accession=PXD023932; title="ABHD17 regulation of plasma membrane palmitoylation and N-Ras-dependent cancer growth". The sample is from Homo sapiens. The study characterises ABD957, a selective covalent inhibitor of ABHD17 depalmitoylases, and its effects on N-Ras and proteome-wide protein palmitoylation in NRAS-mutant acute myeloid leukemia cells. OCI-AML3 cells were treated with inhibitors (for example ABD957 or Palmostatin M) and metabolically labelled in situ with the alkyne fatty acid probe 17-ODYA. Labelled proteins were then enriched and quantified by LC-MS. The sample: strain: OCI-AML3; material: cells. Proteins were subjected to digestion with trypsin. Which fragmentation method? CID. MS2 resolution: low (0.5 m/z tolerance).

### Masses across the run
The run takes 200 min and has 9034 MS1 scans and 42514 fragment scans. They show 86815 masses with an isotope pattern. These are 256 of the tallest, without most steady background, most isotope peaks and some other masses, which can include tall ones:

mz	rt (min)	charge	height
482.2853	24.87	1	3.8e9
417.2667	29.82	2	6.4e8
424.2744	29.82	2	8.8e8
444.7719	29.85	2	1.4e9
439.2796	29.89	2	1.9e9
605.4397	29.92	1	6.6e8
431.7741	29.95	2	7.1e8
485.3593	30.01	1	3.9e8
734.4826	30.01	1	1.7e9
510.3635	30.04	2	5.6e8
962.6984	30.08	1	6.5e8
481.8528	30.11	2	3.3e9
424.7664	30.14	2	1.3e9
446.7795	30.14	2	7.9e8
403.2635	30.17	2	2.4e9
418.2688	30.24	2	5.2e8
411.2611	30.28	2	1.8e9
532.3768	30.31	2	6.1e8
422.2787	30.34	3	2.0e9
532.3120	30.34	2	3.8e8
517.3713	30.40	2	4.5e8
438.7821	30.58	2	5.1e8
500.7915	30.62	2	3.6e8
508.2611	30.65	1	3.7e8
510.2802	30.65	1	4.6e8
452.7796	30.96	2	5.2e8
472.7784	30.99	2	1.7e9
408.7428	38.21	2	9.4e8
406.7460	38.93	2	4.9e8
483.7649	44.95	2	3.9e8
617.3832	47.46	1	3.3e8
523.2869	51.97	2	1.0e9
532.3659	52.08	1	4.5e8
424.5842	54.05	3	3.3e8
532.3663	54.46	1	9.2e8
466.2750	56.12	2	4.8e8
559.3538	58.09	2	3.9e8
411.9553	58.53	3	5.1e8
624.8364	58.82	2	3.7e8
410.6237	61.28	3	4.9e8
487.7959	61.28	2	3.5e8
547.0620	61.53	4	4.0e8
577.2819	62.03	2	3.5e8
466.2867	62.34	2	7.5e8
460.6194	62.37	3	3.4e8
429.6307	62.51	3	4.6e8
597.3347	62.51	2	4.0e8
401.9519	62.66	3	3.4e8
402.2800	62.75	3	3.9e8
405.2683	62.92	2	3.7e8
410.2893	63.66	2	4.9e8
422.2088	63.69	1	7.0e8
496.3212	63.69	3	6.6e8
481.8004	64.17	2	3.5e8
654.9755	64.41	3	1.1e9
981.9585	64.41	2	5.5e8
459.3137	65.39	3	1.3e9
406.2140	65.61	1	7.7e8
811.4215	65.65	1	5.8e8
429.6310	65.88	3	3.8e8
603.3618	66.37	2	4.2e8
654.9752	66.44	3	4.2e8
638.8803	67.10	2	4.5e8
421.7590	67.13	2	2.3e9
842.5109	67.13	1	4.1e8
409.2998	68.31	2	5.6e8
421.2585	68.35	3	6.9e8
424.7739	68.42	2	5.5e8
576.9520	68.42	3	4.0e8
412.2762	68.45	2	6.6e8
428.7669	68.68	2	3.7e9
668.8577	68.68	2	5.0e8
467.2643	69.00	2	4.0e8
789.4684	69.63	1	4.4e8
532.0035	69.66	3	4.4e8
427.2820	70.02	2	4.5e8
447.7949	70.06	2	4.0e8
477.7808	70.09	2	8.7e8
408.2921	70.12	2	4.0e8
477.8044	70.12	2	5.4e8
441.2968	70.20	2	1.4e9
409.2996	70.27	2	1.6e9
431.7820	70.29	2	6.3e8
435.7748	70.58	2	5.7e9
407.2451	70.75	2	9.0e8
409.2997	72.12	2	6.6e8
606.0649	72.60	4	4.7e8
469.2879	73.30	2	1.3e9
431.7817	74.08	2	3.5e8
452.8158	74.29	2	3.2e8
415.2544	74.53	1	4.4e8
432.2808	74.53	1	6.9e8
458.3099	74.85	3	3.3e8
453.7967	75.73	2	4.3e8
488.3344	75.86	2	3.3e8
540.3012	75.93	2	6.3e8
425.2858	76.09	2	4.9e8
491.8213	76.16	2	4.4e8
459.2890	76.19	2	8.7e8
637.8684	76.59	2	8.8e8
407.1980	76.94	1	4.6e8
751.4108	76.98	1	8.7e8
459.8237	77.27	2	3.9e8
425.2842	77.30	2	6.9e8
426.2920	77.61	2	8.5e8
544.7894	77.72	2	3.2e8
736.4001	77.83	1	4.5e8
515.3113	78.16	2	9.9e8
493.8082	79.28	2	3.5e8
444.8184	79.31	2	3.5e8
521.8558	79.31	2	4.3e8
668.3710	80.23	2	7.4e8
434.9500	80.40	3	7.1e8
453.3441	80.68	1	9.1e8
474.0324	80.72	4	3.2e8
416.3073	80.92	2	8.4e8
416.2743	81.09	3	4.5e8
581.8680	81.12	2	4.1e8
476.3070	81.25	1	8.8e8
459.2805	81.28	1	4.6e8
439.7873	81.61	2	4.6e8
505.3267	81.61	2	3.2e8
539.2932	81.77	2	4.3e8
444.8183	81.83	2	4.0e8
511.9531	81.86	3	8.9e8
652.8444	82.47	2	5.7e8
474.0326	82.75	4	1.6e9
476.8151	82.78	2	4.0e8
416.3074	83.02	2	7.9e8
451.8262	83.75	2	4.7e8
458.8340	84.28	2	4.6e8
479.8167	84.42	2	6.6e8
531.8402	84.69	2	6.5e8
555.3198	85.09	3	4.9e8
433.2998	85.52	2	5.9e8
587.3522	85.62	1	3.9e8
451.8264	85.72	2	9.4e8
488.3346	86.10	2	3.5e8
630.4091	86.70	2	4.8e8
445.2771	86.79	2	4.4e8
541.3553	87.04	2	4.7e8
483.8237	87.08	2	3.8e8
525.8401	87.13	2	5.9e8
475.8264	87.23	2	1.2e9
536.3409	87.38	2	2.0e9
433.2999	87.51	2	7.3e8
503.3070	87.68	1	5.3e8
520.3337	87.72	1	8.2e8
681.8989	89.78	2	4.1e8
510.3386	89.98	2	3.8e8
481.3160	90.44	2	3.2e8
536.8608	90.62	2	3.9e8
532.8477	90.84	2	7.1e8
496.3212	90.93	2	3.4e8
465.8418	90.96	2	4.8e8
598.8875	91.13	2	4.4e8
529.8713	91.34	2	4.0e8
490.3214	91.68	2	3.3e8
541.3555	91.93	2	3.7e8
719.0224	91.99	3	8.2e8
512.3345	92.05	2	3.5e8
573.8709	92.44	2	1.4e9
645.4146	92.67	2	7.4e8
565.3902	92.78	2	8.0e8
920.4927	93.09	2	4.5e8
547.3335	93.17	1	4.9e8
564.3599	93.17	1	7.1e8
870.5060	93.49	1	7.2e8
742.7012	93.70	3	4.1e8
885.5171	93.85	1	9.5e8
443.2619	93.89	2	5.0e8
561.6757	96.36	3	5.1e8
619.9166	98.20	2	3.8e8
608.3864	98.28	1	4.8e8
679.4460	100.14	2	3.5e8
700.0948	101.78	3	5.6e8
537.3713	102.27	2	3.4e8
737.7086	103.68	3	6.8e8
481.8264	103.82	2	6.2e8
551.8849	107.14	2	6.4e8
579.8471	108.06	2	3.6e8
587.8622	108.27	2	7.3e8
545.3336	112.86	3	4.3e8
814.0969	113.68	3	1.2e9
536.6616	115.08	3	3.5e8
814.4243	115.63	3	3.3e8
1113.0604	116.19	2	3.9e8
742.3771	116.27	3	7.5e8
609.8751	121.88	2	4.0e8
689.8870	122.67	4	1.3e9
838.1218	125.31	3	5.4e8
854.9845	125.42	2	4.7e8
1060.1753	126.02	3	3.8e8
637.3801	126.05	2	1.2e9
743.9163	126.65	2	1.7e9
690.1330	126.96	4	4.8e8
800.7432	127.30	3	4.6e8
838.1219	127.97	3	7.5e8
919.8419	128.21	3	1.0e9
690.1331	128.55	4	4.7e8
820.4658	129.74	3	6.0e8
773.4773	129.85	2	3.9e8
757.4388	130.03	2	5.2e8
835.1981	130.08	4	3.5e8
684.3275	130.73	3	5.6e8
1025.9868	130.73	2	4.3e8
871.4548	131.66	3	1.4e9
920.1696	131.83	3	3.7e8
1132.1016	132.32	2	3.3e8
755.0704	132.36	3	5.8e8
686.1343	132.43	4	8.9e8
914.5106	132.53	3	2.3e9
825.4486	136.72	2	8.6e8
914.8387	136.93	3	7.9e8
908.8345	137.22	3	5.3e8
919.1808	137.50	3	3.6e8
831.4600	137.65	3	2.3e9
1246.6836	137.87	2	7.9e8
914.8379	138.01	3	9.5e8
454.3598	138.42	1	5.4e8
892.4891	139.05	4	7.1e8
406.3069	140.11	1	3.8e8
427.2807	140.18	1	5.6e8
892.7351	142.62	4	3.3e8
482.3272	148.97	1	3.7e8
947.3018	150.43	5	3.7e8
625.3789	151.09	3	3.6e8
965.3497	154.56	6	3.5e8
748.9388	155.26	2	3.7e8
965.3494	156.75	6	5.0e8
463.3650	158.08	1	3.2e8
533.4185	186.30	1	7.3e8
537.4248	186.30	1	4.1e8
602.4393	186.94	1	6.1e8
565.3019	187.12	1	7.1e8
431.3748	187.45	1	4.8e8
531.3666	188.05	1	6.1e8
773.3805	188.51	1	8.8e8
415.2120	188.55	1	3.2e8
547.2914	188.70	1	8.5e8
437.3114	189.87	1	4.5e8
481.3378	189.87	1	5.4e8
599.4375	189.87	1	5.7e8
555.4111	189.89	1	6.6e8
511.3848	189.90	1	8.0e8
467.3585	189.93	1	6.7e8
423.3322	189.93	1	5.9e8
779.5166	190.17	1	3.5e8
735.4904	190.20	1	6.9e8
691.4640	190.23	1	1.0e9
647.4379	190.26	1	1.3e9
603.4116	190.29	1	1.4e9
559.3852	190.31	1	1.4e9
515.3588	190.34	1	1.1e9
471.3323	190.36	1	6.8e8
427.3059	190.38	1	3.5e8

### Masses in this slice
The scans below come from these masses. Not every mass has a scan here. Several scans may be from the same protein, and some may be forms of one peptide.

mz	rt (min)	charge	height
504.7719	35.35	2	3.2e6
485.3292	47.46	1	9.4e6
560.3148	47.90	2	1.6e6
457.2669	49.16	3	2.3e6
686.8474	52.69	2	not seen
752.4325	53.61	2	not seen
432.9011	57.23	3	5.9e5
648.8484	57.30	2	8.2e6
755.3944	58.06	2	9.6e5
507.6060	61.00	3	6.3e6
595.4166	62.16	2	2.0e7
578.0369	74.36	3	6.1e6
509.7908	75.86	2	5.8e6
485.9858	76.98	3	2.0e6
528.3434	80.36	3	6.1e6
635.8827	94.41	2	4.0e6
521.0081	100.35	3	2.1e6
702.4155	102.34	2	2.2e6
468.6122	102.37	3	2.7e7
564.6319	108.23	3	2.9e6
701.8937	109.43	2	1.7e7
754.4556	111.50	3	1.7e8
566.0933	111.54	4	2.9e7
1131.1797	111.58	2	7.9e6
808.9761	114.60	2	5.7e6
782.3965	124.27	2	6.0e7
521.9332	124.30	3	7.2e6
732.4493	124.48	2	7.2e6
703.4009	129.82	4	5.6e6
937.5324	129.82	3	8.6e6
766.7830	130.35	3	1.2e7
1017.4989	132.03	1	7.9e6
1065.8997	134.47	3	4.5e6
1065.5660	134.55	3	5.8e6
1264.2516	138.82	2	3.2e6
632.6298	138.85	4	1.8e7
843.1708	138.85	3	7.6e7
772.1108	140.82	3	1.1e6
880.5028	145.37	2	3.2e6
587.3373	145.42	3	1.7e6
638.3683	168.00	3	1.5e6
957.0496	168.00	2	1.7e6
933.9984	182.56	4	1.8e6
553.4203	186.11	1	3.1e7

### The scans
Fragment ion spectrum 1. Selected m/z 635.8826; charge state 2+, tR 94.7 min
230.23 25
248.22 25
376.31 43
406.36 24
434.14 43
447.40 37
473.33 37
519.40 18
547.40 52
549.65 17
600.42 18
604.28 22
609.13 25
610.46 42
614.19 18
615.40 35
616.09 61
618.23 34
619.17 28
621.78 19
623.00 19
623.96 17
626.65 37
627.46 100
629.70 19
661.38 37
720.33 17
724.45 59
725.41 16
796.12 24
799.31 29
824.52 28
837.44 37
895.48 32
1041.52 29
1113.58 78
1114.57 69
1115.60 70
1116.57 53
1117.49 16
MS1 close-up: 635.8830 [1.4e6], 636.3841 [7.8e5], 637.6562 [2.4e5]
Assignments:
- y1 +K[TMT6plex], 376.31
- y2 +A, 447.40
- y3 +Y, 610.46
- y4 +N, 724.45
- y5 +I, 837.44
- b3 +[TMT6plex]-GFI, 547.40
- b4 +N, 661.38
- b5 +Y, 824.52
- b6 +A, 895.48
- a2, 406.36
- a3, 519.40
- prec-18(2+), 626.65
- y4 13C, 725.41
Hits: {"[TMT6plex]-GFINYAK[TMT6plex]": "almost certain, 99%"}
From: NEDD4 family-interacting protein 1 (NDFIP1, Q9BT67)

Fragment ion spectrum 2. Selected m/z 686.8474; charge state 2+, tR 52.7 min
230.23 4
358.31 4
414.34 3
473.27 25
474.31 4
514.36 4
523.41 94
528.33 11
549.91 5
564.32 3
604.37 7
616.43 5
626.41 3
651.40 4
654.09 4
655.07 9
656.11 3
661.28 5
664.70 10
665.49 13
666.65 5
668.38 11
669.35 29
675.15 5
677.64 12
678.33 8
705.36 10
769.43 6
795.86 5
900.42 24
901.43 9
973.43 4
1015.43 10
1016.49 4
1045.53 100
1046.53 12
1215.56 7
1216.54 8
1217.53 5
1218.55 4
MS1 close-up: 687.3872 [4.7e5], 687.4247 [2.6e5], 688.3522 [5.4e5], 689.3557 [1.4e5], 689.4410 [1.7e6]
Assignments:
- y6, 514.36
- y8 +PG, 668.38
- y9 +T, 769.43
- y10 +M, 900.42
- y11 +D, 1015.43
- b1 +[TMT6plex]-Q, 358.31
- b2 +D, 473.27
- b3 +M, 604.37
- b4 +T, 705.36
- b8, 973.43
- y8-17, 651.40
- prec-18(2+), 677.64
- b2 13C, 474.31
- y10 13C, 901.43
- y11 13C, 1016.49
Hits: {"[TMT6plex]-QDMTPGGGPGAR": "almost certain, 99%"}
From: Low-density lipoprotein receptor-related protein 10 (LRP10, Q7Z4F1)

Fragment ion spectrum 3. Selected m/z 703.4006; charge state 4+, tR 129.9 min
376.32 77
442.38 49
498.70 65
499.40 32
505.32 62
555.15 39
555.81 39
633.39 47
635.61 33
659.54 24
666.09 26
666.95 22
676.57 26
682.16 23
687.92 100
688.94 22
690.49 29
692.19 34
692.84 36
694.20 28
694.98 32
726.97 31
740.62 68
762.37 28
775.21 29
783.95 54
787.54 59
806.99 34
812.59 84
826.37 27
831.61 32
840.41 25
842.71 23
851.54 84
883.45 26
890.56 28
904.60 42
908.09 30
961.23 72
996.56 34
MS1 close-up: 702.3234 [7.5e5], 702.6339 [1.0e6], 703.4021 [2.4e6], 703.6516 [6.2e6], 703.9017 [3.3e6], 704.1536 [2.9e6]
Assignments:
- y1 +K[TMT6plex], 376.32
- y2 +E, 505.32
- y3 +Q, 633.39
- y4 +E, 762.37
- y5 +Q, 890.56
- y11(2+), 787.54
- y12(2+) +Q, 851.54
- y13(2+) +L, 908.09
- b5, 826.37
- b6 +G, 883.45
- b7 +L, 996.56
- b10(2+) +LQN, 676.57
- b11(2+) +Q, 740.62
- b12(2+) +S, 783.95
- b13(2+) +L, 840.41
- b14(2+) +Q, 904.60
- b15(2+) +L, 961.23
- b12-18(2+), 775.21
- b13-18(2+), 831.61
Hits: {"[TMT6plex]-VQQLQGLLQNQSLQLQEQEK[TMT6plex]": "almost certain, 99%"}
From: TRAF3-interacting JNK-activating modulator (TRAF3IP3, Q9Y228)

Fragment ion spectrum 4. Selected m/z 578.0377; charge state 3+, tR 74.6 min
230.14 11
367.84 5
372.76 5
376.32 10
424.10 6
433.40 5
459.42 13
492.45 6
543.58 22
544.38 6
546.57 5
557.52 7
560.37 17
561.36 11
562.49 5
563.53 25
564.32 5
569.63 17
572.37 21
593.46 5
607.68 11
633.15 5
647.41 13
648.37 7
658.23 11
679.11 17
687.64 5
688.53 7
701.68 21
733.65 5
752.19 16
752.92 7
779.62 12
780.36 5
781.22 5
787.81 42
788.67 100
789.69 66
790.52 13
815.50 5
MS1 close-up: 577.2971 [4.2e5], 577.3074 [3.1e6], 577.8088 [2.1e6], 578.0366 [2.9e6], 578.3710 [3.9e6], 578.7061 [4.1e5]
Assignments:
- y1 +K[TMT6plex], 376.32
- y2 +K[TMT6plex], 733.65
- y4(2+) +AI, 459.42
- y6(2+) +PA, 543.58
- y8(2+) +GA, 607.68
- y9(2+) +T, 658.23
- y10(2+) +S, 701.68
- b5, 647.41
- b6(2+) +P, 372.76
- b7 +A, 815.50
- b10(2+) +AIK[TMT6plex], 679.11
- prec-18(3+), 572.37
- b5 13C, 648.37
Hits: {"[TMT6plex]-TSTGAPAAIK[TMT6plex]K[TMT6plex]": "almost certain, 99%"}
From: Macrophage-capping protein (CAPG, P40121)

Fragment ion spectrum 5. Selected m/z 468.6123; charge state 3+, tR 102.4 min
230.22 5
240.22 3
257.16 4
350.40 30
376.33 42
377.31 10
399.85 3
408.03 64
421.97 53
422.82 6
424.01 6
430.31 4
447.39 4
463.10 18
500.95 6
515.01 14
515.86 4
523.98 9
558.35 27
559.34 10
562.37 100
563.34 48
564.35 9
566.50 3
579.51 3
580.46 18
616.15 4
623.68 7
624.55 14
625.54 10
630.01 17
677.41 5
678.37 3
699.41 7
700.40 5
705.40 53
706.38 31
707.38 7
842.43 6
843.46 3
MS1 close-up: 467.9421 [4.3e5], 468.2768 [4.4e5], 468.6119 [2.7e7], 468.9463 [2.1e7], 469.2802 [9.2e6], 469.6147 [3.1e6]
Assignments:
- y1 +K[TMT6plex], 376.33
- y2 +W, 562.37
- y3 +H, 699.41
- y3(2+), 350.40
- b2 +[TMT6plex]-SI, 430.31
- b3 +Q, 558.35
- b4 +F, 705.40
- b5 +H, 842.43
- b5(2+), 421.97
- b6(2+) +W, 515.01
- y1 13C, 377.31
- b3 13C, 559.34
- y2 13C, 563.34
- b4 13C, 706.38
- b5 13C, 843.46
Hits: {"[TMT6plex]-SIQFHWK[TMT6plex]": "almost certain, 99%"}
From: T-cell surface glycoprotein CD4 (CD4, P01730)

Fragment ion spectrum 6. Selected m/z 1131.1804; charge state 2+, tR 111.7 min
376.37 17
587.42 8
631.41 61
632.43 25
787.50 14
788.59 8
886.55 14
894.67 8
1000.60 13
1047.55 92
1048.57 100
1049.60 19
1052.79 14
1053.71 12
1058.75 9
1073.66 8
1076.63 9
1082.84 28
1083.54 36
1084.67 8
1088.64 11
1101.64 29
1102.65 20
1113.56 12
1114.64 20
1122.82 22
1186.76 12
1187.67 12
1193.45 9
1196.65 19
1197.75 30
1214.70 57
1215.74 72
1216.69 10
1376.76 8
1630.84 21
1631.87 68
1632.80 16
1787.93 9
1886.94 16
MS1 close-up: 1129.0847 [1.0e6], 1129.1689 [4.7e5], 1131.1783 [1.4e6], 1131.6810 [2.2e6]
Assignments:
- y1 +K[TMT6plex], 376.37
- y4 +GVV, 631.41
- y8, 1047.55
- b1 +[TMT6plex]-K[TMT6plex], 587.42
- b3 +AE, 787.50
- b4 +V, 886.55
- b5 +N, 1000.60
- b6 +T, 1101.64
- b7 +I, 1214.70
- b11, 1630.84
- b6-18, 1083.54
- b7-18, 1196.65
- b7-17, 1197.75
- a6, 1073.66
- a7, 1186.76
- y4 13C, 632.43
- b3 13C, 788.59
- b6 13C, 1102.65
Hits: {"[TMT6plex]-K[TMT6plex]AEVNTIPGFDGVVK[TMT6plex]": "almost certain, 99%"}
From: Propionyl-CoA carboxylase alpha chain, mitochondrial (PCCA, P05165)

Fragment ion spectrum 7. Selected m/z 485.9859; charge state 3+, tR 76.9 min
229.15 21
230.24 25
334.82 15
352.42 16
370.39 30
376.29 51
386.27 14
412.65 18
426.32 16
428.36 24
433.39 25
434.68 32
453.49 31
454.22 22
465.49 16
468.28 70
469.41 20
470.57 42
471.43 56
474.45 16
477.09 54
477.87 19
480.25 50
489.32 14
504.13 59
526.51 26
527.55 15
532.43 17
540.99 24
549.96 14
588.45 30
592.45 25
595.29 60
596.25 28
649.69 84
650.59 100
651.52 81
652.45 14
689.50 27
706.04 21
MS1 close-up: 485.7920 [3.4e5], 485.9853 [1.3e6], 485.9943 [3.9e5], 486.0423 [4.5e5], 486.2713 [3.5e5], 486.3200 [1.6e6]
Assignments:
- y1 +K[TMT6plex], 376.29
- y2 +L, 489.32
- y3 +V, 588.45
- y4 +T, 689.50
- b1 +[TMT6plex]-R, 386.27
- b4(2+) +PGQ, 334.82
- b6(2+) +VT, 434.68
- b8(2+) +VL, 540.99
- y2-18, 471.43
- prec-18(3+), 480.25
Hits: {"[TMT6plex]-RPGQVTVLK[TMT6plex]": "almost certain, 99%"}
From: TRAF3-interacting JNK-activating modulator (TRAF3IP3, Q9Y228)

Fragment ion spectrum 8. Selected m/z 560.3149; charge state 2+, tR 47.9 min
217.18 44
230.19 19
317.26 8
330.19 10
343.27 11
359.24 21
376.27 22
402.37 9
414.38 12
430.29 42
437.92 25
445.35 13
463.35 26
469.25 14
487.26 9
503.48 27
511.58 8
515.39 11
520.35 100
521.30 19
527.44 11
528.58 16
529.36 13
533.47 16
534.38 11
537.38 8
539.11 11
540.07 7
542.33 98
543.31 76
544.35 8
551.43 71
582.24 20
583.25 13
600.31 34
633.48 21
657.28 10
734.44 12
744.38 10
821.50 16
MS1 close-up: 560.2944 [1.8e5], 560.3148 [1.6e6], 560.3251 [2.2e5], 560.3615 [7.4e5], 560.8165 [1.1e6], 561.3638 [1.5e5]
Assignments:
- y1 +K[TMT6plex], 376.27
- y2 +S, 463.35
- y3 +G, 520.35
- y4 +L, 633.48
- y4(2+), 317.26
- y5 +T, 734.44
- y6 +S, 821.50
- y8(2+) +PS, 503.48
- b5, 487.26
- b6 +L, 600.31
- b7 +G, 657.28
- b8 +S, 744.38
- y1-17, 359.24
- y2-18, 445.35
- b5-18, 469.25
- b6-18, 582.24
- prec-18(2+), 551.43
- y3 13C, 521.30
Hits: {"NPSSTLGSK[TMT6plex]": "almost certain, 99%"}
From: DCN1-like protein 3 (DCUN1D3, Q8IWE4)

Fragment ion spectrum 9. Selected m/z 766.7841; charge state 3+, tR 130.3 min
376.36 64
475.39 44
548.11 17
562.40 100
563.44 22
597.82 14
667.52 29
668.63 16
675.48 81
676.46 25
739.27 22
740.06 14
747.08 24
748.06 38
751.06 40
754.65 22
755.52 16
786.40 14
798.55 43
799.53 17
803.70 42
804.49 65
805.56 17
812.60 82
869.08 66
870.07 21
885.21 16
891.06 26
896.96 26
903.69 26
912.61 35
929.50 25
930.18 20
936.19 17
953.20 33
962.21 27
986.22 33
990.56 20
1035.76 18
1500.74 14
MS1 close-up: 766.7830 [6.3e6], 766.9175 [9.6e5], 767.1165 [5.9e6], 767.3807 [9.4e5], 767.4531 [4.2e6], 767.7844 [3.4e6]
Assignments:
- y1 +K[TMT6plex], 376.36
- y2 +V, 475.39
- y3 +S, 562.40
- y4 +L, 675.48
- y5 +E, 804.49
- y6 +W, 990.56
- y11, 1500.74
- y11(2+), 751.06
- y12(2+) +K[TMT6plex], 929.50
- y13(2+) +I, 986.22
- y14(2+) +V, 1035.76
- b5, 798.55
- b9(2+), 597.82
- b11(2+) +NW, 748.06
- b12(2+) +E, 812.60
- b13(2+) +L, 869.08
- b14(2+) +S, 912.61
- b15(2+) +V, 962.21
- b12-18(2+), 803.70
- b14-18(2+), 903.69
- b15-18(2+), 953.20
- y3 13C, 563.44
- y4 13C, 676.46
- b5 13C, 799.53
- y5 13C, 805.56
Hits: {"MPVIK[TMT6plex]PDIANWELSVK[TMT6plex]": "almost certain, 99%"}
From: Propionyl-CoA carboxylase alpha chain, mitochondrial (PCCA, P05165)

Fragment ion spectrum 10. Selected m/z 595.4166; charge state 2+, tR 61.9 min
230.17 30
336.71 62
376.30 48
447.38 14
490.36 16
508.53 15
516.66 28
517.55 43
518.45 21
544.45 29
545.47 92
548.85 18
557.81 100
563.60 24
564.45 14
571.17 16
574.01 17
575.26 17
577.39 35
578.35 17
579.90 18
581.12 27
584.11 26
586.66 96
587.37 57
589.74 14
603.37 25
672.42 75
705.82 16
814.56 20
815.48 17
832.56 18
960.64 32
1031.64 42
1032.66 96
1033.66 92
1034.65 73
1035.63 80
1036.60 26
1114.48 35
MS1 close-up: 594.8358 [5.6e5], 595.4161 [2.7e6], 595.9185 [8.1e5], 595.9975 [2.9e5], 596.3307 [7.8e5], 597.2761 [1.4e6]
Assignments: no ion series assigned
Hits: unknown

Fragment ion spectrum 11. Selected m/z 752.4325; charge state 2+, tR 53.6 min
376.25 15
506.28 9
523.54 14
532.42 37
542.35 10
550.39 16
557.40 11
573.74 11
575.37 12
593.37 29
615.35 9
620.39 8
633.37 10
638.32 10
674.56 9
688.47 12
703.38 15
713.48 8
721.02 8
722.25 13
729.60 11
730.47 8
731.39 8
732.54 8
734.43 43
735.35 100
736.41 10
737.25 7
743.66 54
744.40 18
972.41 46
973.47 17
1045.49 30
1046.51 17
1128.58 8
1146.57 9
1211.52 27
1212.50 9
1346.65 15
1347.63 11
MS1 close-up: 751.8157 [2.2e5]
Assignments:
- y1 +K[TMT6plex], 376.25
- y2 +R, 532.42
- y7, 1146.57
- y7(2+), 573.74
- b3 +[TMT6plex]-QQE, 615.35
- b4 +E, 744.40
- b6 +LD, 972.41
- b7 +R, 1128.58
- prec-18(2+), 743.66
- b6 13C, 973.47
Hits: {"[TMT6plex]-QQEELDRK[TMT6plex]": "almost certain, 98%"}
From: Secretory carrier-associated membrane protein 2 (SCAMP2, O15127)

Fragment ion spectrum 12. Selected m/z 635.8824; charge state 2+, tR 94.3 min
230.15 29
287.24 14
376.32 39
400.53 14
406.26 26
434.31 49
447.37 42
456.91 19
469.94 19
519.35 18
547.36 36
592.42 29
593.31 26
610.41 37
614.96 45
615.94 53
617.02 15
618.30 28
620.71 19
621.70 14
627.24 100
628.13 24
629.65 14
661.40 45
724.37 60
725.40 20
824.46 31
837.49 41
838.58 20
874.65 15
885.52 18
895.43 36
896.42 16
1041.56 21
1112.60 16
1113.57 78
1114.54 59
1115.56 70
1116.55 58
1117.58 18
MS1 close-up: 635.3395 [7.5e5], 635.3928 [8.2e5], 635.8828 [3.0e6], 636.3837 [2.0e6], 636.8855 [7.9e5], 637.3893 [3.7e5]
The same precursor as scan 1 and at about the same time. Recurring here: scan 1's b4, b5, b6, y1, y2, y3, y4 and y5.
Assignments:
- y1 +K[TMT6plex], 376.32
- y2 +A, 447.37
- y3 +Y, 610.41
- y4 +N, 724.37
- y5 +I, 837.49
- b1 +[TMT6plex]-G, 287.24
- b2 +F, 434.31
- b3 +I, 547.36
- b4 +N, 661.40
- b5 +Y, 824.46
- b6 +A, 895.43
- y3-18, 592.42
- a2, 406.26
- a3, 519.35
- prec-18(2+), 627.24
- y4 13C, 725.40
- y5 13C, 838.58
- b6 13C, 896.42
Hits: {"[TMT6plex]-GFINYAK[TMT6plex]": "almost certain, 99%"}
From: NEDD4 family-interacting protein 1 (NDFIP1, Q9BT67)

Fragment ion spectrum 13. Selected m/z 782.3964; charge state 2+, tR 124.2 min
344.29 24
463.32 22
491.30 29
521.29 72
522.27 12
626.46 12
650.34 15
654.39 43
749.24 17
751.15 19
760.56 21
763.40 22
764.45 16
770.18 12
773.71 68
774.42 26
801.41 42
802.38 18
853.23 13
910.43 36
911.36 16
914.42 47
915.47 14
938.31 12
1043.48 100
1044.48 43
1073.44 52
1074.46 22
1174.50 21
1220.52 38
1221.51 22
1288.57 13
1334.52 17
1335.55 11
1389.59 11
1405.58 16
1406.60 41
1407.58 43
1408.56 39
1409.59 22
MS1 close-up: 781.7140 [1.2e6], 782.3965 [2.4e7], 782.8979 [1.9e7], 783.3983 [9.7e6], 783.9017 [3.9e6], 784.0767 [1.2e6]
Assignments:
- y4, 521.29
- y5 +E, 650.34
- y6 +L, 763.40
- y7 +F, 910.43
- y8 +Y, 1073.44
- y9 +F, 1220.52
- b1 +[TMT6plex]-N, 344.29
- b2 +F, 491.30
- b3 +Y, 654.39
- b4 +F, 801.41
- b5 +L, 914.42
- b6 +E, 1043.48
- b7 +M, 1174.50
- b8 +N, 1288.57
- b9 +T, 1389.59
- a2, 463.32
- a3, 626.46
- prec-18(2+), 773.71
- y4 13C, 522.27
- b4 13C, 802.38
- y7 13C, 911.36
- b5 13C, 915.47
- b6 13C, 1044.48
- y8 13C, 1074.46
- y9 13C, 1221.51
Hits: {"[TMT6plex]-NFYFLEMNTR": "almost certain, 99%"}
From: Propionyl-CoA carboxylase alpha chain, mitochondrial (PCCA, P05165)

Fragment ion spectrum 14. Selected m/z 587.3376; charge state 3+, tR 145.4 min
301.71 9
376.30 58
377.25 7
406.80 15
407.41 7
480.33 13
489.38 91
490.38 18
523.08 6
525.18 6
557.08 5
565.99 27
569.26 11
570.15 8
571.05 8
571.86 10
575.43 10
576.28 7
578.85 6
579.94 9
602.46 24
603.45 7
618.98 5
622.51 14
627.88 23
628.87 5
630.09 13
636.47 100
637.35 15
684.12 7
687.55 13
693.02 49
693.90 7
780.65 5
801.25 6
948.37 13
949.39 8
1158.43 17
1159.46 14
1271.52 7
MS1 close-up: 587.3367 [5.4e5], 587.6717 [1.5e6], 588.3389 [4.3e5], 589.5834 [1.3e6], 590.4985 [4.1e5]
Assignments:
- y1 +K[TMT6plex], 376.30
- y2 +I, 489.38
- y3 +I, 602.46
- y3(2+), 301.71
- y5(2+) +PL, 406.80
- y6(2+) +F, 480.33
- y8(2+) +GN, 565.99
- y9(2+) +Q, 630.09
- y10(2+) +D, 687.55
- y11(2+) +W, 780.65
- b7, 801.25
- b8 +F, 948.37
- b10 +PL, 1158.43
- b10(2+), 579.94
- b11 +I, 1271.52
- b11(2+), 636.47
- b12(2+) +I, 693.02
- b10-18(2+), 571.05
- b12-18(2+), 684.12
- y1 13C, 377.25
- y2 13C, 490.38
- y3 13C, 603.45
- b8 13C, 949.39
- b10 13C, 1159.46
Hits: {"SLWDQGNFPLIIK[TMT6plex]": "almost certain, 99%"}
From: T-cell surface glycoprotein CD4 (CD4, P01730)

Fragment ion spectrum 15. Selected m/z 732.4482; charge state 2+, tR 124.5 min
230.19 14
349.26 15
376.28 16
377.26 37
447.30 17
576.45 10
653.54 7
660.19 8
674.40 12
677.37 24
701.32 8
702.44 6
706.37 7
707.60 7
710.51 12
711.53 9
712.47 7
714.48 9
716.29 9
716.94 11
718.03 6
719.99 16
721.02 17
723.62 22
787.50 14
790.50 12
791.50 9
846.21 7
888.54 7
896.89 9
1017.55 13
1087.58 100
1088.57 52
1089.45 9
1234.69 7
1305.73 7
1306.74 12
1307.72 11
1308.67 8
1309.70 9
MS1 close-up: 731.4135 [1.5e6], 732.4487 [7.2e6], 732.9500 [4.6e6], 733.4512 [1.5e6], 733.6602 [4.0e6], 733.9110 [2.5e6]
Assignments:
- y1 +K[TMT6plex], 376.28
- y2 +A, 447.30
- y3 +E, 576.45
- y4 +T, 677.37
- y5 +L, 790.50
- y8 +PSL, 1087.58
- b1 +[TMT6plex]-F, 377.26
- b4 +PSL, 674.40
- b5 +L, 787.50
- b6 +T, 888.54
- b7 +E, 1017.55
- a1, 349.26
- prec-18(2+), 723.62
Hits: {"[TMT6plex]-FPSLLTEAK[TMT6plex]": "almost certain, 99%"}
From: DCN1-like protein 3 (DCUN1D3, Q8IWE4)

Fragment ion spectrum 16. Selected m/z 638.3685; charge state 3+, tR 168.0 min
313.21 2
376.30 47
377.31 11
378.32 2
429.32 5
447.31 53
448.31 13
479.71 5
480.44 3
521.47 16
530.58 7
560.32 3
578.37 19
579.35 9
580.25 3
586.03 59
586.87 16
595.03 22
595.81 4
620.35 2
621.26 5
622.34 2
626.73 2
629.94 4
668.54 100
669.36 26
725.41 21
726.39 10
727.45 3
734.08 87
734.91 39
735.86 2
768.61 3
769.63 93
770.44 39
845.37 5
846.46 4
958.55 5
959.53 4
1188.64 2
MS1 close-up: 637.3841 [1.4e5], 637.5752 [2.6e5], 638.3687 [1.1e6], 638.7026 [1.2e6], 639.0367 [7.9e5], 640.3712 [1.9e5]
Assignments:
- y1 +K[TMT6plex], 376.30
- y2 +A, 447.31
- y3 +M, 578.37
- y4 +F, 725.41
- b5, 845.37
- b6 +I, 958.55
- b6(2+), 479.71
- b7(2+) +T, 530.58
- b8 +E, 1188.64
- b8(2+), 595.03
- b9(2+) +F, 668.54
- b10(2+) +M, 734.08
- b11(2+) +A, 769.63
- y2-18, 429.32
- y3-18, 560.32
- b7-18(2+), 521.47
- b8-18(2+), 586.03
- y1 13C, 377.31
- y2 13C, 448.31
- y3 13C, 579.35
- y4 13C, 726.39
Hits: {"[TMT6plex]-EPIYIITEFMAK[TMT6plex]": "almost certain, 99%"}
From: Tyrosine-protein kinase HCK (HCK, P08631)

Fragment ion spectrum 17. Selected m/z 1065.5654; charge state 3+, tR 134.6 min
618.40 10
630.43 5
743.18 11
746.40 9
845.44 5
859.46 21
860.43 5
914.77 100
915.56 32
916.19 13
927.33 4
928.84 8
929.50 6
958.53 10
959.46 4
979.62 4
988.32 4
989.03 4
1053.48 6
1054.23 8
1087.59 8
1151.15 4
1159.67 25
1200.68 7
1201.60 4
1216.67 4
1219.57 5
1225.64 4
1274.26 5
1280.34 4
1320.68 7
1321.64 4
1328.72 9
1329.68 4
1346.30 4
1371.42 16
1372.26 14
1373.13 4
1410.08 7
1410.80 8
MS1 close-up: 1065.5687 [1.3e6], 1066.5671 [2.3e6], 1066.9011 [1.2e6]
Assignments:
- y3 +NQK[TMT6plex], 618.40
- y4 +Q, 746.40
- y5 +L, 859.46
- y8 +C[Carbamidomethyl]TV, 1219.57
- y9 +T, 1320.68
- b4, 630.43
- b6 +SQ, 845.44
- b8 +LE, 1087.59
- b9 +L, 1200.68
- b10 +Q, 1328.72
- b22(2+), 1346.30
- b23(2+) +Q, 1410.08
- b15-18(2+), 928.84
- b16-18(2+), 979.62
- b19-18(2+), 1159.67
- y6 or b7, 958.53
- y5 13C, 860.43
- y9 13C, 1321.64
- b10 13C, 1329.68
Hits: {"[TMT6plex]-TLSVSQLELQDSGTWTC[Carbamidomethyl]TVLQNQK[TMT6plex]": "highly likely, 90%"}
From: T-cell surface glycoprotein CD4 (CD4, P01730)

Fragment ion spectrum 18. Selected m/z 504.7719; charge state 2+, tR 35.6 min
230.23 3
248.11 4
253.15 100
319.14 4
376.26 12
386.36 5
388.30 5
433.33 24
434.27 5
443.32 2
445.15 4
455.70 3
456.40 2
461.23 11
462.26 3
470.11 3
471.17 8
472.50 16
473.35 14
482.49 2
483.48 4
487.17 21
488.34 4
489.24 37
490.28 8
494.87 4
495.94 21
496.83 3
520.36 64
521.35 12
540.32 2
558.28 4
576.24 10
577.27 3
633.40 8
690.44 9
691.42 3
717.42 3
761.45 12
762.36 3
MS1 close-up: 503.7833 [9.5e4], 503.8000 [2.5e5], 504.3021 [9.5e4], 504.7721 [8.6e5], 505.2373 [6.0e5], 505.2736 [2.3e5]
Assignments:
- y1 +K[TMT6plex], 376.26
- y2 +G, 433.33
- y3 +S, 520.36
- y5 +GI, 690.44
- y6 +A, 761.45
- b2 +SC[Carbamidomethyl], 248.11
- b3 +A, 319.14
- b5 +GI, 489.24
- b6 +S, 576.24
- b2-18, 230.23
- b5-18, 471.17
- b6-18, 558.28
- a5 or y7(2+), 461.23
- prec-18(2+), 495.94
- y2 13C, 434.27
- b5 13C, 490.28
- y3 13C, 521.35
- b6 13C, 577.27
- y5 13C, 691.42
- y6 13C, 762.36
Hits: {"SC[Carbamidomethyl]AGISGK[TMT6plex]": "almost certain, 99%"}
From: ER lumen protein-retaining receptor 2 (KDELR2, P33947) (or a close relative)

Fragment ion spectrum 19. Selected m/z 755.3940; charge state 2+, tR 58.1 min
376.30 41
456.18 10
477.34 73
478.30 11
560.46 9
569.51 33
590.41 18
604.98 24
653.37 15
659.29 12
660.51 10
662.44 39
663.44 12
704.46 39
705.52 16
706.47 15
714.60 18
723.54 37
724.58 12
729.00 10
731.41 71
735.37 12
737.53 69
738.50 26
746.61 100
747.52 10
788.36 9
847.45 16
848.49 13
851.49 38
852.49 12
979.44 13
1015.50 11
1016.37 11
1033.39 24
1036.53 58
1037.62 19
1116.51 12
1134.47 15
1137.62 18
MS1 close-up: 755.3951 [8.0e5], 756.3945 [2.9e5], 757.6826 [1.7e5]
Assignments:
- y1 +K[TMT6plex], 376.30
- y2 +T, 477.34
- y3 +L, 590.41
- y4 +N, 704.46
- y5 +M[Oxidation], 851.49
- y6 +Q, 979.44
- y7 +G, 1036.53
- y8 +T, 1137.62
- y8(2+), 569.51
- y9(2+) +A, 604.98
- y10(2+) +D, 662.44
- b7, 659.29
- b10 +M[Oxidation]NL, 1033.39
- b11 +T, 1134.47
- y8-18(2+), 560.46
- b5-18, 456.18
- b8-18, 788.36
- b10-18, 1015.50
- b11-18, 1116.51
- prec-18(2+), 746.61
- y2 13C, 478.30
- y4 13C, 705.52
- y5 13C, 852.49
- y7 13C, 1037.62
Hits: {"VSDATGQM[Oxidation]NLTK[TMT6plex]": "almost certain, 99%"}
From: Macrophage-capping protein (CAPG, P40121)

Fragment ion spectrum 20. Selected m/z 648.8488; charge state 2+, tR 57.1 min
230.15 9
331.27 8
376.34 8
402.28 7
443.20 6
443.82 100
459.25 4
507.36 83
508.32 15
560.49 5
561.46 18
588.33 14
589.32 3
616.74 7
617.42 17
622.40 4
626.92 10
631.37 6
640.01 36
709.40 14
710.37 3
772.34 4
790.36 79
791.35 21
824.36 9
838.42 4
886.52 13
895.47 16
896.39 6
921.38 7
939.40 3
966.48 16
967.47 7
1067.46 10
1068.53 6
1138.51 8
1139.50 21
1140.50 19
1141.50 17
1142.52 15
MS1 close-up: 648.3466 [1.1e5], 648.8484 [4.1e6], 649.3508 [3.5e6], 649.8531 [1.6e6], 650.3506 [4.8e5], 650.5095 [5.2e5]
Assignments:
- y1 +K[TMT6plex], 376.34
- y2 +M, 507.36
- y3 +D, 622.40
- y4 +S, 709.40
- y5 +E, 838.42
- y6 +G, 895.47
- y7 +A, 966.48
- b1 +[TMT6plex]-T, 331.27
- b2 +A, 402.28
- b3 +G, 459.25
- b4 +E, 588.33
- b6 +SD, 790.36
- b7 +M, 921.38
- b6-18, 772.34
- prec-18(2+), 640.01
- y2 13C, 508.32
- b4 13C, 589.32
- y4 13C, 710.37
- b6 13C, 791.35
- y6 13C, 896.39
- y7 13C, 967.47
Hits: {"[TMT6plex]-TAGESDMK[TMT6plex]": "almost certain, 99%"}
From: Very long chain fatty acid elongase 5 (ELOVL5, Q9NYP7)

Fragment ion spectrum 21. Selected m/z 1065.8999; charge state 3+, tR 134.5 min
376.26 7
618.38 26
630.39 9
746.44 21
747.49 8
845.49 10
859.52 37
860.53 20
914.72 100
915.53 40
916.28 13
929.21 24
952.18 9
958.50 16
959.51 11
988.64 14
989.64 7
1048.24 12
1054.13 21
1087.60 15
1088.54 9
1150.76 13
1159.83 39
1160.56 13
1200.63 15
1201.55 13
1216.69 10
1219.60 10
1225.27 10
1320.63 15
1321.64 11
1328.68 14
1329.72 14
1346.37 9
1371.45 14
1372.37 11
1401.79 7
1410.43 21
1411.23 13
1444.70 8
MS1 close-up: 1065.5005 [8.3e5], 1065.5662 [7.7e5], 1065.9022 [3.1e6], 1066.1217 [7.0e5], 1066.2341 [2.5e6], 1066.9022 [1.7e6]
Assignments:
- y1 +K[TMT6plex], 376.26
- y3 +NQ, 618.38
- y4 +Q, 746.44
- y5 +L, 859.52
- y8 +C[Carbamidomethyl]TV, 1219.60
- y9 +T, 1320.63
- b4, 630.39
- b6 +SQ, 845.49
- b8 +LE, 1087.60
- b9 +L, 1200.63
- b10 +Q, 1328.68
- b16(2+), 988.64
- b20(2+), 1225.27
- b22(2+) +QN, 1346.37
- b23(2+) +Q, 1410.43
- b15-18(2+), 929.21
- b19-18(2+), 1159.83
- y6 or b7, 958.50
- y4 13C, 747.49
- y5 13C, 860.53
- b8 13C, 1088.54
- y9 13C, 1321.64
- b10 13C, 1329.72
Hits: {"[TMT6plex]-TLSVSQLELQDSGTWTC[Carbamidomethyl]TVLQNQK[TMT6plex] isolated at M+1": "almost certain, 99%"}
From: T-cell surface glycoprotein CD4 (CD4, P01730)

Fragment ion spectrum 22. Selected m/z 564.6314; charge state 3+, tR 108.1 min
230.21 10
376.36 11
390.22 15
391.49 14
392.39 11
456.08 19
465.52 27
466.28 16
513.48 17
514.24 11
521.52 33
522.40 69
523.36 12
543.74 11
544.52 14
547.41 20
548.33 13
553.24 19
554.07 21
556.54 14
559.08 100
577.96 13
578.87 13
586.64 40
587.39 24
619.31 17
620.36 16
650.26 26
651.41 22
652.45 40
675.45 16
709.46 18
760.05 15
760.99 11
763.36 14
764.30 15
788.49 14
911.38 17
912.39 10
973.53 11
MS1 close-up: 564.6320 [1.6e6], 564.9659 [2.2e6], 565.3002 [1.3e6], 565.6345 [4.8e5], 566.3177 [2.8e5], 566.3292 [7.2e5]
Relative to scan 13, the neutral mass is about 128.09 Da heavier. Shared peaks include that scan's y5 and y6. Moved by the same mass: scan 13's b2 to 619.31 (b3 here).
Assignments:
- y3 +NTR, 390.22
- y5 +EM, 650.26
- y6 +L, 763.36
- b3 +K[TMT6plex]NF, 619.31
- b5(2+) +YF, 465.52
- b6(2+) +L, 521.52
- b7(2+) +E, 586.64
Hits: {"K[TMT6plex]NFYFLEMNTR": "more likely than not, 70%"}
From: Propionyl-CoA carboxylase alpha chain, mitochondrial (PCCA, P05165), if the peptide is right

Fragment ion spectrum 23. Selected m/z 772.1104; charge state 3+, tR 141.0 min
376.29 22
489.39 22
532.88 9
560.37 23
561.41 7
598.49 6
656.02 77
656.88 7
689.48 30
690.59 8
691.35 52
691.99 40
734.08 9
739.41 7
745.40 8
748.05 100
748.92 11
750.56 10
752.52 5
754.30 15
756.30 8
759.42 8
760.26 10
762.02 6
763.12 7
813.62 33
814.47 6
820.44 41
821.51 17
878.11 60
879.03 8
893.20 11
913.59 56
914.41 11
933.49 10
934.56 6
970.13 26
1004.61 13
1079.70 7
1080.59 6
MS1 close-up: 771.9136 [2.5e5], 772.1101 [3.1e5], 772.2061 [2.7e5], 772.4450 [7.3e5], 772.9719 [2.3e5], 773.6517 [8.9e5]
Assignments:
- y1 +K[TMT6plex], 376.29
- y2 +I, 489.39
- y3 +A, 560.37
- y4 +E, 689.48
- y5 +M, 820.44
- y6 +I, 933.49
- y7 +A, 1004.61
- b5(2+), 532.88
- b6(2+) +M, 598.49
- b7(2+) +D, 656.02
- b8(2+) +A, 691.35
- b9(2+) +I, 748.05
- b10(2+) +M, 813.62
- b11(2+) +E, 878.11
- b12(2+) +A, 913.59
- b13(2+) +I, 970.13
- y3 13C, 561.41
- y4 13C, 690.59
- y5 13C, 821.51
- y6 13C, 934.56
Hits: {"[TMT6plex]-K[TMT6plex]SYLNMDAIMEAIK[TMT6plex]": "almost certain, 99%"}
From: Propionyl-CoA carboxylase alpha chain, mitochondrial (PCCA, P05165)

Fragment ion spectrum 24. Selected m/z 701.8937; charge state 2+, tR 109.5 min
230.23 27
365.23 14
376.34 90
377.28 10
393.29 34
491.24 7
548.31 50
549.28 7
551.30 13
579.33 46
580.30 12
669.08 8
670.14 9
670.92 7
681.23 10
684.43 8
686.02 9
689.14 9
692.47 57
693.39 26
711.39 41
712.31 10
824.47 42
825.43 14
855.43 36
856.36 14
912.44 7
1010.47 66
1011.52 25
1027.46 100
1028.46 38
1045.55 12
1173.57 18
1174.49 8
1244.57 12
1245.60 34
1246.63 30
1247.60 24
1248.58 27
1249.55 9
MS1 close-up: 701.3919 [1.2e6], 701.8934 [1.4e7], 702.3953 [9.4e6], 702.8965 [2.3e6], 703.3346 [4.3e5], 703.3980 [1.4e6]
Assignments:
- y1 +K[TMT6plex], 376.34
- y2 +D, 491.24
- y3 +G, 548.31
- y4 +Y, 711.39
- y5 +L, 824.47
- y6 +W, 1010.47
- b1 +[TMT6plex]-Y, 393.29
- b2 +W, 579.33
- b3 +L, 692.47
- b4 +Y, 855.43
- b5 +G, 912.44
- b6 +D, 1027.46
- a1, 365.23
- a2, 551.30
- y1 13C, 377.28
- y3 13C, 549.28
- b2 13C, 580.30
- b3 13C, 693.39
- y4 13C, 712.31
- y5 13C, 825.43
- b4 13C, 856.36
- y6 13C, 1011.52
- b6 13C, 1028.46
Hits: {"[TMT6plex]-YWLYGDK[TMT6plex]": "almost certain, 99%"}
From: Palmitoyltransferase ZDHHC6 (ZDHHC6, Q9H6R6)

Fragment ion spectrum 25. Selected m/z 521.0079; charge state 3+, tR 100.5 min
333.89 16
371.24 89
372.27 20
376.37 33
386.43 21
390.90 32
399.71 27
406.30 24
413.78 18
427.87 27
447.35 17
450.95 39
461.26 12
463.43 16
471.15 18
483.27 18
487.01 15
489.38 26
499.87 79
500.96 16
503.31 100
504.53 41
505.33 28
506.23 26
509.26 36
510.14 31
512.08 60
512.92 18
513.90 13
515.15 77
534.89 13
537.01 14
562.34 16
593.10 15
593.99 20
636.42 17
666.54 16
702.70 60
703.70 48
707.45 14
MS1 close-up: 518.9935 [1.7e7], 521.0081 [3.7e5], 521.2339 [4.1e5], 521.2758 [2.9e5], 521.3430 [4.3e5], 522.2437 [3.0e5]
Assignments:
- y1 +K[TMT6plex], 376.37
- y2 +W, 562.34
- b3(2+) +[TMT6plex]-K[TMT6plex]LA, 386.43
- b4(2+) +E, 450.95
- prec-18(3+), 515.15
Hits: {"[TMT6plex]-K[TMT6plex]LAEVWK[TMT6plex]": "highly likely, 85%"}
From: HMG domain-containing protein 4 (HMGXB4, Q9UGU5)

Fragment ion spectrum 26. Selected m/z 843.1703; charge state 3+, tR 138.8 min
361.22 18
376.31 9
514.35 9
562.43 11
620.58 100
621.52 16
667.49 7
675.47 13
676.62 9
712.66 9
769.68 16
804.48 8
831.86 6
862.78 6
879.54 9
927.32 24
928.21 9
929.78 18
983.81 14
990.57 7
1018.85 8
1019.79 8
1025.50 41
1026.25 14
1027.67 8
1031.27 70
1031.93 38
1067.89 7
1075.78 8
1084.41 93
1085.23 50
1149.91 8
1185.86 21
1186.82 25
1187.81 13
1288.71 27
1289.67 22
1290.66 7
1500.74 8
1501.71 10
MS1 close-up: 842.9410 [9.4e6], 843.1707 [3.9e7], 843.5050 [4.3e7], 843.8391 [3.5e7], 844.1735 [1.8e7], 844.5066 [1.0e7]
Against scan 9, the neutral mass is about 229.16 Da heavier. The peaks in common include that scan's y1, y3, y4, y5, y6, y11 and y12(2+). Moved by the same mass, divided by the ion's charge: that scan's b5 to 1027.67, b9(2+) to 712.66, b11(2+) to 862.78, b12(2+) to 927.32, b13(2+) to 983.81.
Assignments:
- y1 +K[TMT6plex], 376.31
- y3 +SV, 562.43
- y4 +L, 675.47
- y5 +E, 804.48
- y6 +W, 990.57
- y9 +IAN, 1288.71
- y11 +PD, 1500.74
- y12(2+) +K[TMT6plex], 929.78
- y15(2+) +PVI, 1084.41
- b1 +[TMT6plex]-M, 361.22
- b5, 1027.67
- b5(2+), 514.35
- b7(2+) +PD, 620.58
- b9(2+) +IA, 712.66
- b10(2+) +N, 769.68
- b11(2+) +W, 862.78
- b12(2+) +E, 927.32
- b13(2+) +L, 983.81
- b15-18(2+), 1067.89
- y9 13C, 1289.67
Hits: {"[TMT6plex]-MPVIK[TMT6plex]PDIANWELSVK[TMT6plex]": "almost certain, 99%"}
From: Propionyl-CoA carboxylase alpha chain, mitochondrial (PCCA, P05165)

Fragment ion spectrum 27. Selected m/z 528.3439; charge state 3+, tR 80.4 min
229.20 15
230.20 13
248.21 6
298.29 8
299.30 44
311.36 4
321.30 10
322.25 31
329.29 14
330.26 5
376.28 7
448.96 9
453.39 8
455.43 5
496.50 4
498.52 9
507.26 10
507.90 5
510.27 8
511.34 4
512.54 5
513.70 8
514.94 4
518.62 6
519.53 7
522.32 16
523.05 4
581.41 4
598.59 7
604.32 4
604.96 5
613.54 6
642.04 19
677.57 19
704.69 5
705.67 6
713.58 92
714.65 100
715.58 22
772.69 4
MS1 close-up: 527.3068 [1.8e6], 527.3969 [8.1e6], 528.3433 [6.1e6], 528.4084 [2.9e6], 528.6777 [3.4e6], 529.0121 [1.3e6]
Assignments:
- y1 +K[TMT6plex], 376.28
- y3(2+) +YK[TMT6plex], 448.96
- y4(2+) +V, 498.52
- y6(2+) +SI, 598.59
- y7(2+) +S, 642.04
- prec-18(3+), 522.32
Hits: {"[TMT6plex]-ASSIVYK[TMT6plex]K[TMT6plex]": "highly likely, 90%"}
From: T-cell surface glycoprotein CD4 (CD4, P01730)

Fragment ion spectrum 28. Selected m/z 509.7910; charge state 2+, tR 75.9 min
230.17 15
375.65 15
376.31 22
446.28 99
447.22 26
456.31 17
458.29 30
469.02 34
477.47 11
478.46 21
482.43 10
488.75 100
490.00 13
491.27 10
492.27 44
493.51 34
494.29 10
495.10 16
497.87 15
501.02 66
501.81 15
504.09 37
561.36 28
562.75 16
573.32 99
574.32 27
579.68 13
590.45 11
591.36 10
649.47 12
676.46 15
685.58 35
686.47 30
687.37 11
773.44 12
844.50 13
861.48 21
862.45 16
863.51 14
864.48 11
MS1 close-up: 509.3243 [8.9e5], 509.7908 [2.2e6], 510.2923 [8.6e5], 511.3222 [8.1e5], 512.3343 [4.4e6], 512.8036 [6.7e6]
Assignments:
- y4, 446.28
- y5 +D, 561.36
- y6 +D, 676.46
- b2 +[TMT6plex]-ID, 458.29
- b3 +D, 573.32
- b5 +LS, 773.44
- b6 +A, 844.50
- prec-18(2+), 501.02
- y4 13C, 447.22
- b3 13C, 574.32
Hits: {"[TMT6plex]-IDDLSAR": "almost certain, 99%"}
From: Semaphorin-4D (SEMA4D, Q92854)

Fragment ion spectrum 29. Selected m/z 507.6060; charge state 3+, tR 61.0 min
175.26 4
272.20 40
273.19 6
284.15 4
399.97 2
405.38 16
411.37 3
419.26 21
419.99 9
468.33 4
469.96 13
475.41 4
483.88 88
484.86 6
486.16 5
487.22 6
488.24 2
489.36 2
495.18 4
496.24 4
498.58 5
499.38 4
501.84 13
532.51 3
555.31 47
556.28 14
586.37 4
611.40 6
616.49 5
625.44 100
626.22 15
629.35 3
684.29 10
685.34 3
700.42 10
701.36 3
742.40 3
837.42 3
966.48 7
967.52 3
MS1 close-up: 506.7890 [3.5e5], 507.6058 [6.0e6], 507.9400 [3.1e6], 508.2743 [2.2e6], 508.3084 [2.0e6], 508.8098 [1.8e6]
Assignments:
- y1 +R, 175.26
- y2 +P, 272.20
- y5 +PGE, 555.31
- y6 +E, 684.29
- y7(2+) +H, 411.37
- y9(2+) +GG, 468.33
- b3 +[TMT6plex]-GSI, 487.22
- b4 +V, 586.37
- b6 +GG, 700.42
- b7 +H, 837.42
- b7(2+), 419.26
- b8 +E, 966.48
- b8(2+), 483.88
- b9(2+) +P, 532.51
- b11(2+) or b5-18, 625.44
- prec-18(3+), 501.84
- b3 13C, 488.24
- y5 13C, 556.28
- y6 13C, 685.34
- b6 13C, 701.36
- b8 13C, 967.52
Hits: {"[TMT6plex]-GSIVGGHEPGEPR": "almost certain, 99%"}
From: Proto-oncogene tyrosine-protein kinase receptor Ret (RET, P07949)

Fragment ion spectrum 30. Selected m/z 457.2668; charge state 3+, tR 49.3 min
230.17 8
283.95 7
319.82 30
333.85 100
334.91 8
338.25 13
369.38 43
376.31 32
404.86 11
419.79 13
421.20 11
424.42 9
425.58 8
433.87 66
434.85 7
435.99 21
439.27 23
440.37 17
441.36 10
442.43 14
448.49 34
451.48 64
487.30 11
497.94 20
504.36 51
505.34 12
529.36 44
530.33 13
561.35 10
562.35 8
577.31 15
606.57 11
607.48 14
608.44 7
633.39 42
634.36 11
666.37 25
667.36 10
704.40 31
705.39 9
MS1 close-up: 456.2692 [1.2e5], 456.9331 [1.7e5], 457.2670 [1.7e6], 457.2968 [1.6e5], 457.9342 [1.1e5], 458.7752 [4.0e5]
Assignments:
- y1 +K[TMT6plex], 376.31
- y2 +Q, 504.36
- y3 +Q[Deamidated], 633.39
- y4 +A, 704.40
- y5(2+) +H, 421.20
- b3 +[TMT6plex]-EGI, 529.36
- b4 +H, 666.37
- b4(2+), 333.85
- b5(2+) +A, 369.38
- b6(2+) +Q[Deamidated], 433.87
- b7(2+) +Q, 497.94
- y2-17, 487.30
- prec-18(3+), 451.48
- y2 13C, 505.34
- b3 13C, 530.33
- y3 13C, 634.36
- b4 13C, 667.36
- y4 13C, 705.39
Hits: {"[TMT6plex]-EGIHAQ[Deamidated]QK[TMT6plex]": "more likely than not, 80%", "[TMT6plex]-EGIHAQQ[Deamidated]K[TMT6plex]": "less likely, 15%"}
From: Alpha-S1-casein (CSN1S1, P02662, Bos taurus), a common contaminant

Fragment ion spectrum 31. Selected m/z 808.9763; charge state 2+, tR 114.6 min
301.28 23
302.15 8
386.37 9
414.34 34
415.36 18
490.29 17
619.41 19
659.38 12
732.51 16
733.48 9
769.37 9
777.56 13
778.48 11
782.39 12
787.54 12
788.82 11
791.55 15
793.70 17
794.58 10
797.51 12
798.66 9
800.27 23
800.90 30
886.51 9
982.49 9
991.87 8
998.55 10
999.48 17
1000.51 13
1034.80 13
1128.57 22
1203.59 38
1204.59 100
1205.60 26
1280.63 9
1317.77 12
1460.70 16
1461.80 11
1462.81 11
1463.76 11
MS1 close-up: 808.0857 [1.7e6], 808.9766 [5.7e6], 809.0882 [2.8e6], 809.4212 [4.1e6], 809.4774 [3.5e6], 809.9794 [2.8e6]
Assignments:
- y2 +NK[TMT6plex], 490.29
- y3 +E, 619.41
- y4 +I, 732.51
- y8, 1203.59
- b1 +[TMT6plex]-A, 301.28
- b2 +L, 414.34
- b7, 998.55
- a2, 386.37
- prec-18(2+), 800.27
- prec-17(2+), 800.90
- y4 13C, 733.48
Hits: {"[TMT6plex]-ALPSTWIENK[TMT6plex]": "almost certain, 99%"}
From: Proto-oncogene tyrosine-protein kinase receptor Ret (RET, P07949)

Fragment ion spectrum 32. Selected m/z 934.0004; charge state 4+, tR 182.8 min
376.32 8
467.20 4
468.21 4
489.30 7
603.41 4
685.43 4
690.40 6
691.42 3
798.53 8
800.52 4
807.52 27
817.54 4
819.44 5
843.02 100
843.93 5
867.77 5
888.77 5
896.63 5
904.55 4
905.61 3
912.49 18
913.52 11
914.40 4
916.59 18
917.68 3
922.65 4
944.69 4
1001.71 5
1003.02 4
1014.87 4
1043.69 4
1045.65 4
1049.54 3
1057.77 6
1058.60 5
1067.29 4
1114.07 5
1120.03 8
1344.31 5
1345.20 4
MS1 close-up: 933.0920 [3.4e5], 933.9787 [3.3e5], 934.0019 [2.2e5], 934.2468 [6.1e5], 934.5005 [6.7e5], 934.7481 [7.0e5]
Assignments:
- y1 +K[TMT6plex], 376.32
- y2 +I, 489.30
- y3 +N, 603.41
- y4 +S, 690.40
- y5 +E, 819.44
- y7 +LL, 1045.65
- y16(2+), 1003.02
- y17(2+) +Q, 1067.29
- b4, 685.43
- b5 +L, 798.53
- b6 +N, 912.49
- b22(2+), 1344.31
- y4 13C, 691.42
- b6 13C, 913.52
Hits: {"[TMT6plex]-AVWVLNPEAGM[Oxidation]WQC[Carbamidomethyl]LLSDSGQVLLESNIK[TMT6plex] isolated at M+1": "highly likely, 85%"}
From: T-cell surface glycoprotein CD4 (CD4, P01730)

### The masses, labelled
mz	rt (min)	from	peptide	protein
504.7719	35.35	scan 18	SC[Carbamidomethyl]AGISGK[TMT6plex]	KDELR2 (or a close relative)
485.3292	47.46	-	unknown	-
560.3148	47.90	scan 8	NPSSTLGSK[TMT6plex]	DCUN1D3
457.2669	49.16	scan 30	[TMT6plex]-EGIHAQ[Deamidated]QK[TMT6plex] (site uncertain)	CSN1S1 of Bos taurus, a contaminant
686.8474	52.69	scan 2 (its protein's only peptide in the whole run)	[TMT6plex]-QDMTPGGGPGAR	LRP10 (rests on one peptide)
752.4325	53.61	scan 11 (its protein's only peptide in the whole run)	[TMT6plex]-QQEELDRK[TMT6plex]	SCAMP2 (rests on one peptide)
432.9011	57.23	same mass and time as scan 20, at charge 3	[TMT6plex]-TAGESDMK[TMT6plex]	ELOVL5
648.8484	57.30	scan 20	[TMT6plex]-TAGESDMK[TMT6plex]	ELOVL5
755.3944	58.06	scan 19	VSDATGQM[Oxidation]NLTK[TMT6plex]	CAPG
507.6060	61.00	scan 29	[TMT6plex]-GSIVGGHEPGEPR	RET
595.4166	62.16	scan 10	unknown	-
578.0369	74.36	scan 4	[TMT6plex]-TSTGAPAAIK[TMT6plex]K[TMT6plex]	CAPG
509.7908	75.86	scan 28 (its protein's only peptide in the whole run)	[TMT6plex]-IDDLSAR	SEMA4D (rests on one peptide)
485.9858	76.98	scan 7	[TMT6plex]-RPGQVTVLK[TMT6plex]	TRAF3IP3
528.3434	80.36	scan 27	[TMT6plex]-ASSIVYK[TMT6plex]K[TMT6plex]	CD4
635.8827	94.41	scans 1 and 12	[TMT6plex]-GFINYAK[TMT6plex]	NDFIP1
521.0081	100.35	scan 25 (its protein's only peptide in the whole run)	[TMT6plex]-K[TMT6plex]LAEVWK[TMT6plex]	HMGXB4 (rests on one peptide)
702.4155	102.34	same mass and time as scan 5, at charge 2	[TMT6plex]-SIQFHWK[TMT6plex]	CD4
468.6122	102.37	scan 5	[TMT6plex]-SIQFHWK[TMT6plex]	CD4
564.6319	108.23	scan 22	K[TMT6plex]NFYFLEMNTR (uncertain)	PCCA, if the peptide is right
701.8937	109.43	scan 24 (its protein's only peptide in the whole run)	[TMT6plex]-YWLYGDK[TMT6plex]	ZDHHC6 (rests on one peptide)
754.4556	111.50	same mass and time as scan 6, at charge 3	[TMT6plex]-K[TMT6plex]AEVNTIPGFDGVVK[TMT6plex]	PCCA
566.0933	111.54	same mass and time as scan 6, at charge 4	[TMT6plex]-K[TMT6plex]AEVNTIPGFDGVVK[TMT6plex]	PCCA
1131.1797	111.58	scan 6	[TMT6plex]-K[TMT6plex]AEVNTIPGFDGVVK[TMT6plex]	PCCA
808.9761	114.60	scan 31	[TMT6plex]-ALPSTWIENK[TMT6plex]	RET
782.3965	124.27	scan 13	[TMT6plex]-NFYFLEMNTR	PCCA
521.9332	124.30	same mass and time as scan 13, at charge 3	[TMT6plex]-NFYFLEMNTR	PCCA
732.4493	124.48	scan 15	[TMT6plex]-FPSLLTEAK[TMT6plex]	DCUN1D3
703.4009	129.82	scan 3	[TMT6plex]-VQQLQGLLQNQSLQLQEQEK[TMT6plex]	TRAF3IP3
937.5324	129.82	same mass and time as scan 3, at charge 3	[TMT6plex]-VQQLQGLLQNQSLQLQEQEK[TMT6plex]	TRAF3IP3
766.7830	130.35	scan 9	MPVIK[TMT6plex]PDIANWELSVK[TMT6plex]	PCCA
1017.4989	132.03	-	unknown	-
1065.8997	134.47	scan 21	[TMT6plex]-TLSVSQLELQDSGTWTC[Carbamidomethyl]TVLQNQK[TMT6plex] isolated at M+1	CD4
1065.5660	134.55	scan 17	[TMT6plex]-TLSVSQLELQDSGTWTC[Carbamidomethyl]TVLQNQK[TMT6plex]	CD4
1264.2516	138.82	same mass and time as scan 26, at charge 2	[TMT6plex]-MPVIK[TMT6plex]PDIANWELSVK[TMT6plex]	PCCA
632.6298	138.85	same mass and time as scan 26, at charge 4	[TMT6plex]-MPVIK[TMT6plex]PDIANWELSVK[TMT6plex]	PCCA
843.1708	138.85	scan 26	[TMT6plex]-MPVIK[TMT6plex]PDIANWELSVK[TMT6plex]	PCCA
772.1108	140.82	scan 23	[TMT6plex]-K[TMT6plex]SYLNMDAIMEAIK[TMT6plex]	PCCA
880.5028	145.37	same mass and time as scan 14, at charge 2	SLWDQGNFPLIIK[TMT6plex]	CD4
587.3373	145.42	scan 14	SLWDQGNFPLIIK[TMT6plex]	CD4
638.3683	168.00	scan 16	[TMT6plex]-EPIYIITEFMAK[TMT6plex]	HCK
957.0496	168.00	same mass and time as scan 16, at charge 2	[TMT6plex]-EPIYIITEFMAK[TMT6plex]	HCK
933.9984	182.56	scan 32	[TMT6plex]-AVWVLNPEAGM[Oxidation]WQC[Carbamidomethyl]LLSDSGQVLLESNIK[TMT6plex] isolated at M+1	CD4
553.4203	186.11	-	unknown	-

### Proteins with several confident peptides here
- Scans 3 and 7: 2 peptides of TRAF3-interacting JNK-activating modulator (TRAF3IP3, Q9Y228). These scans cover residues 92-100 and 413-432 of its 551 residues.
- Scans 4 and 19: 2 peptides of Macrophage-capping protein (CAPG, P40121). These scans cover residues 128-138 and 254-265 of its 348 residues.
- Scans 5, 14, 17, 21, 27 and 32: 5 peptides of T-cell surface glycoprotein CD4 (CD4, P01730). These scans cover residues 48-54, 85-97, 168-191, 207-214 and 357-385 of its 458 residues.
- Scans 6, 9, 13, 23 and 26: 4 peptides of Propionyl-CoA carboxylase alpha chain, mitochondrial (PCCA, P05165). These scans cover residues 119-132, 186-200, 344-353 and 549-564 of its 728 residues. Scan 22 may belong here too.
- Scans 8 and 15: 2 peptides of DCN1-like protein 3 (DCUN1D3, Q8IWE4). These scans cover residues 10-18 and 166-174 of its 304 residues.
- Scans 29 and 31: 2 peptides of Proto-oncogene tyrosine-protein kinase receptor Ret (RET, P07949). These scans cover residues 588-600 and 1051-1060 of its 1114 residues.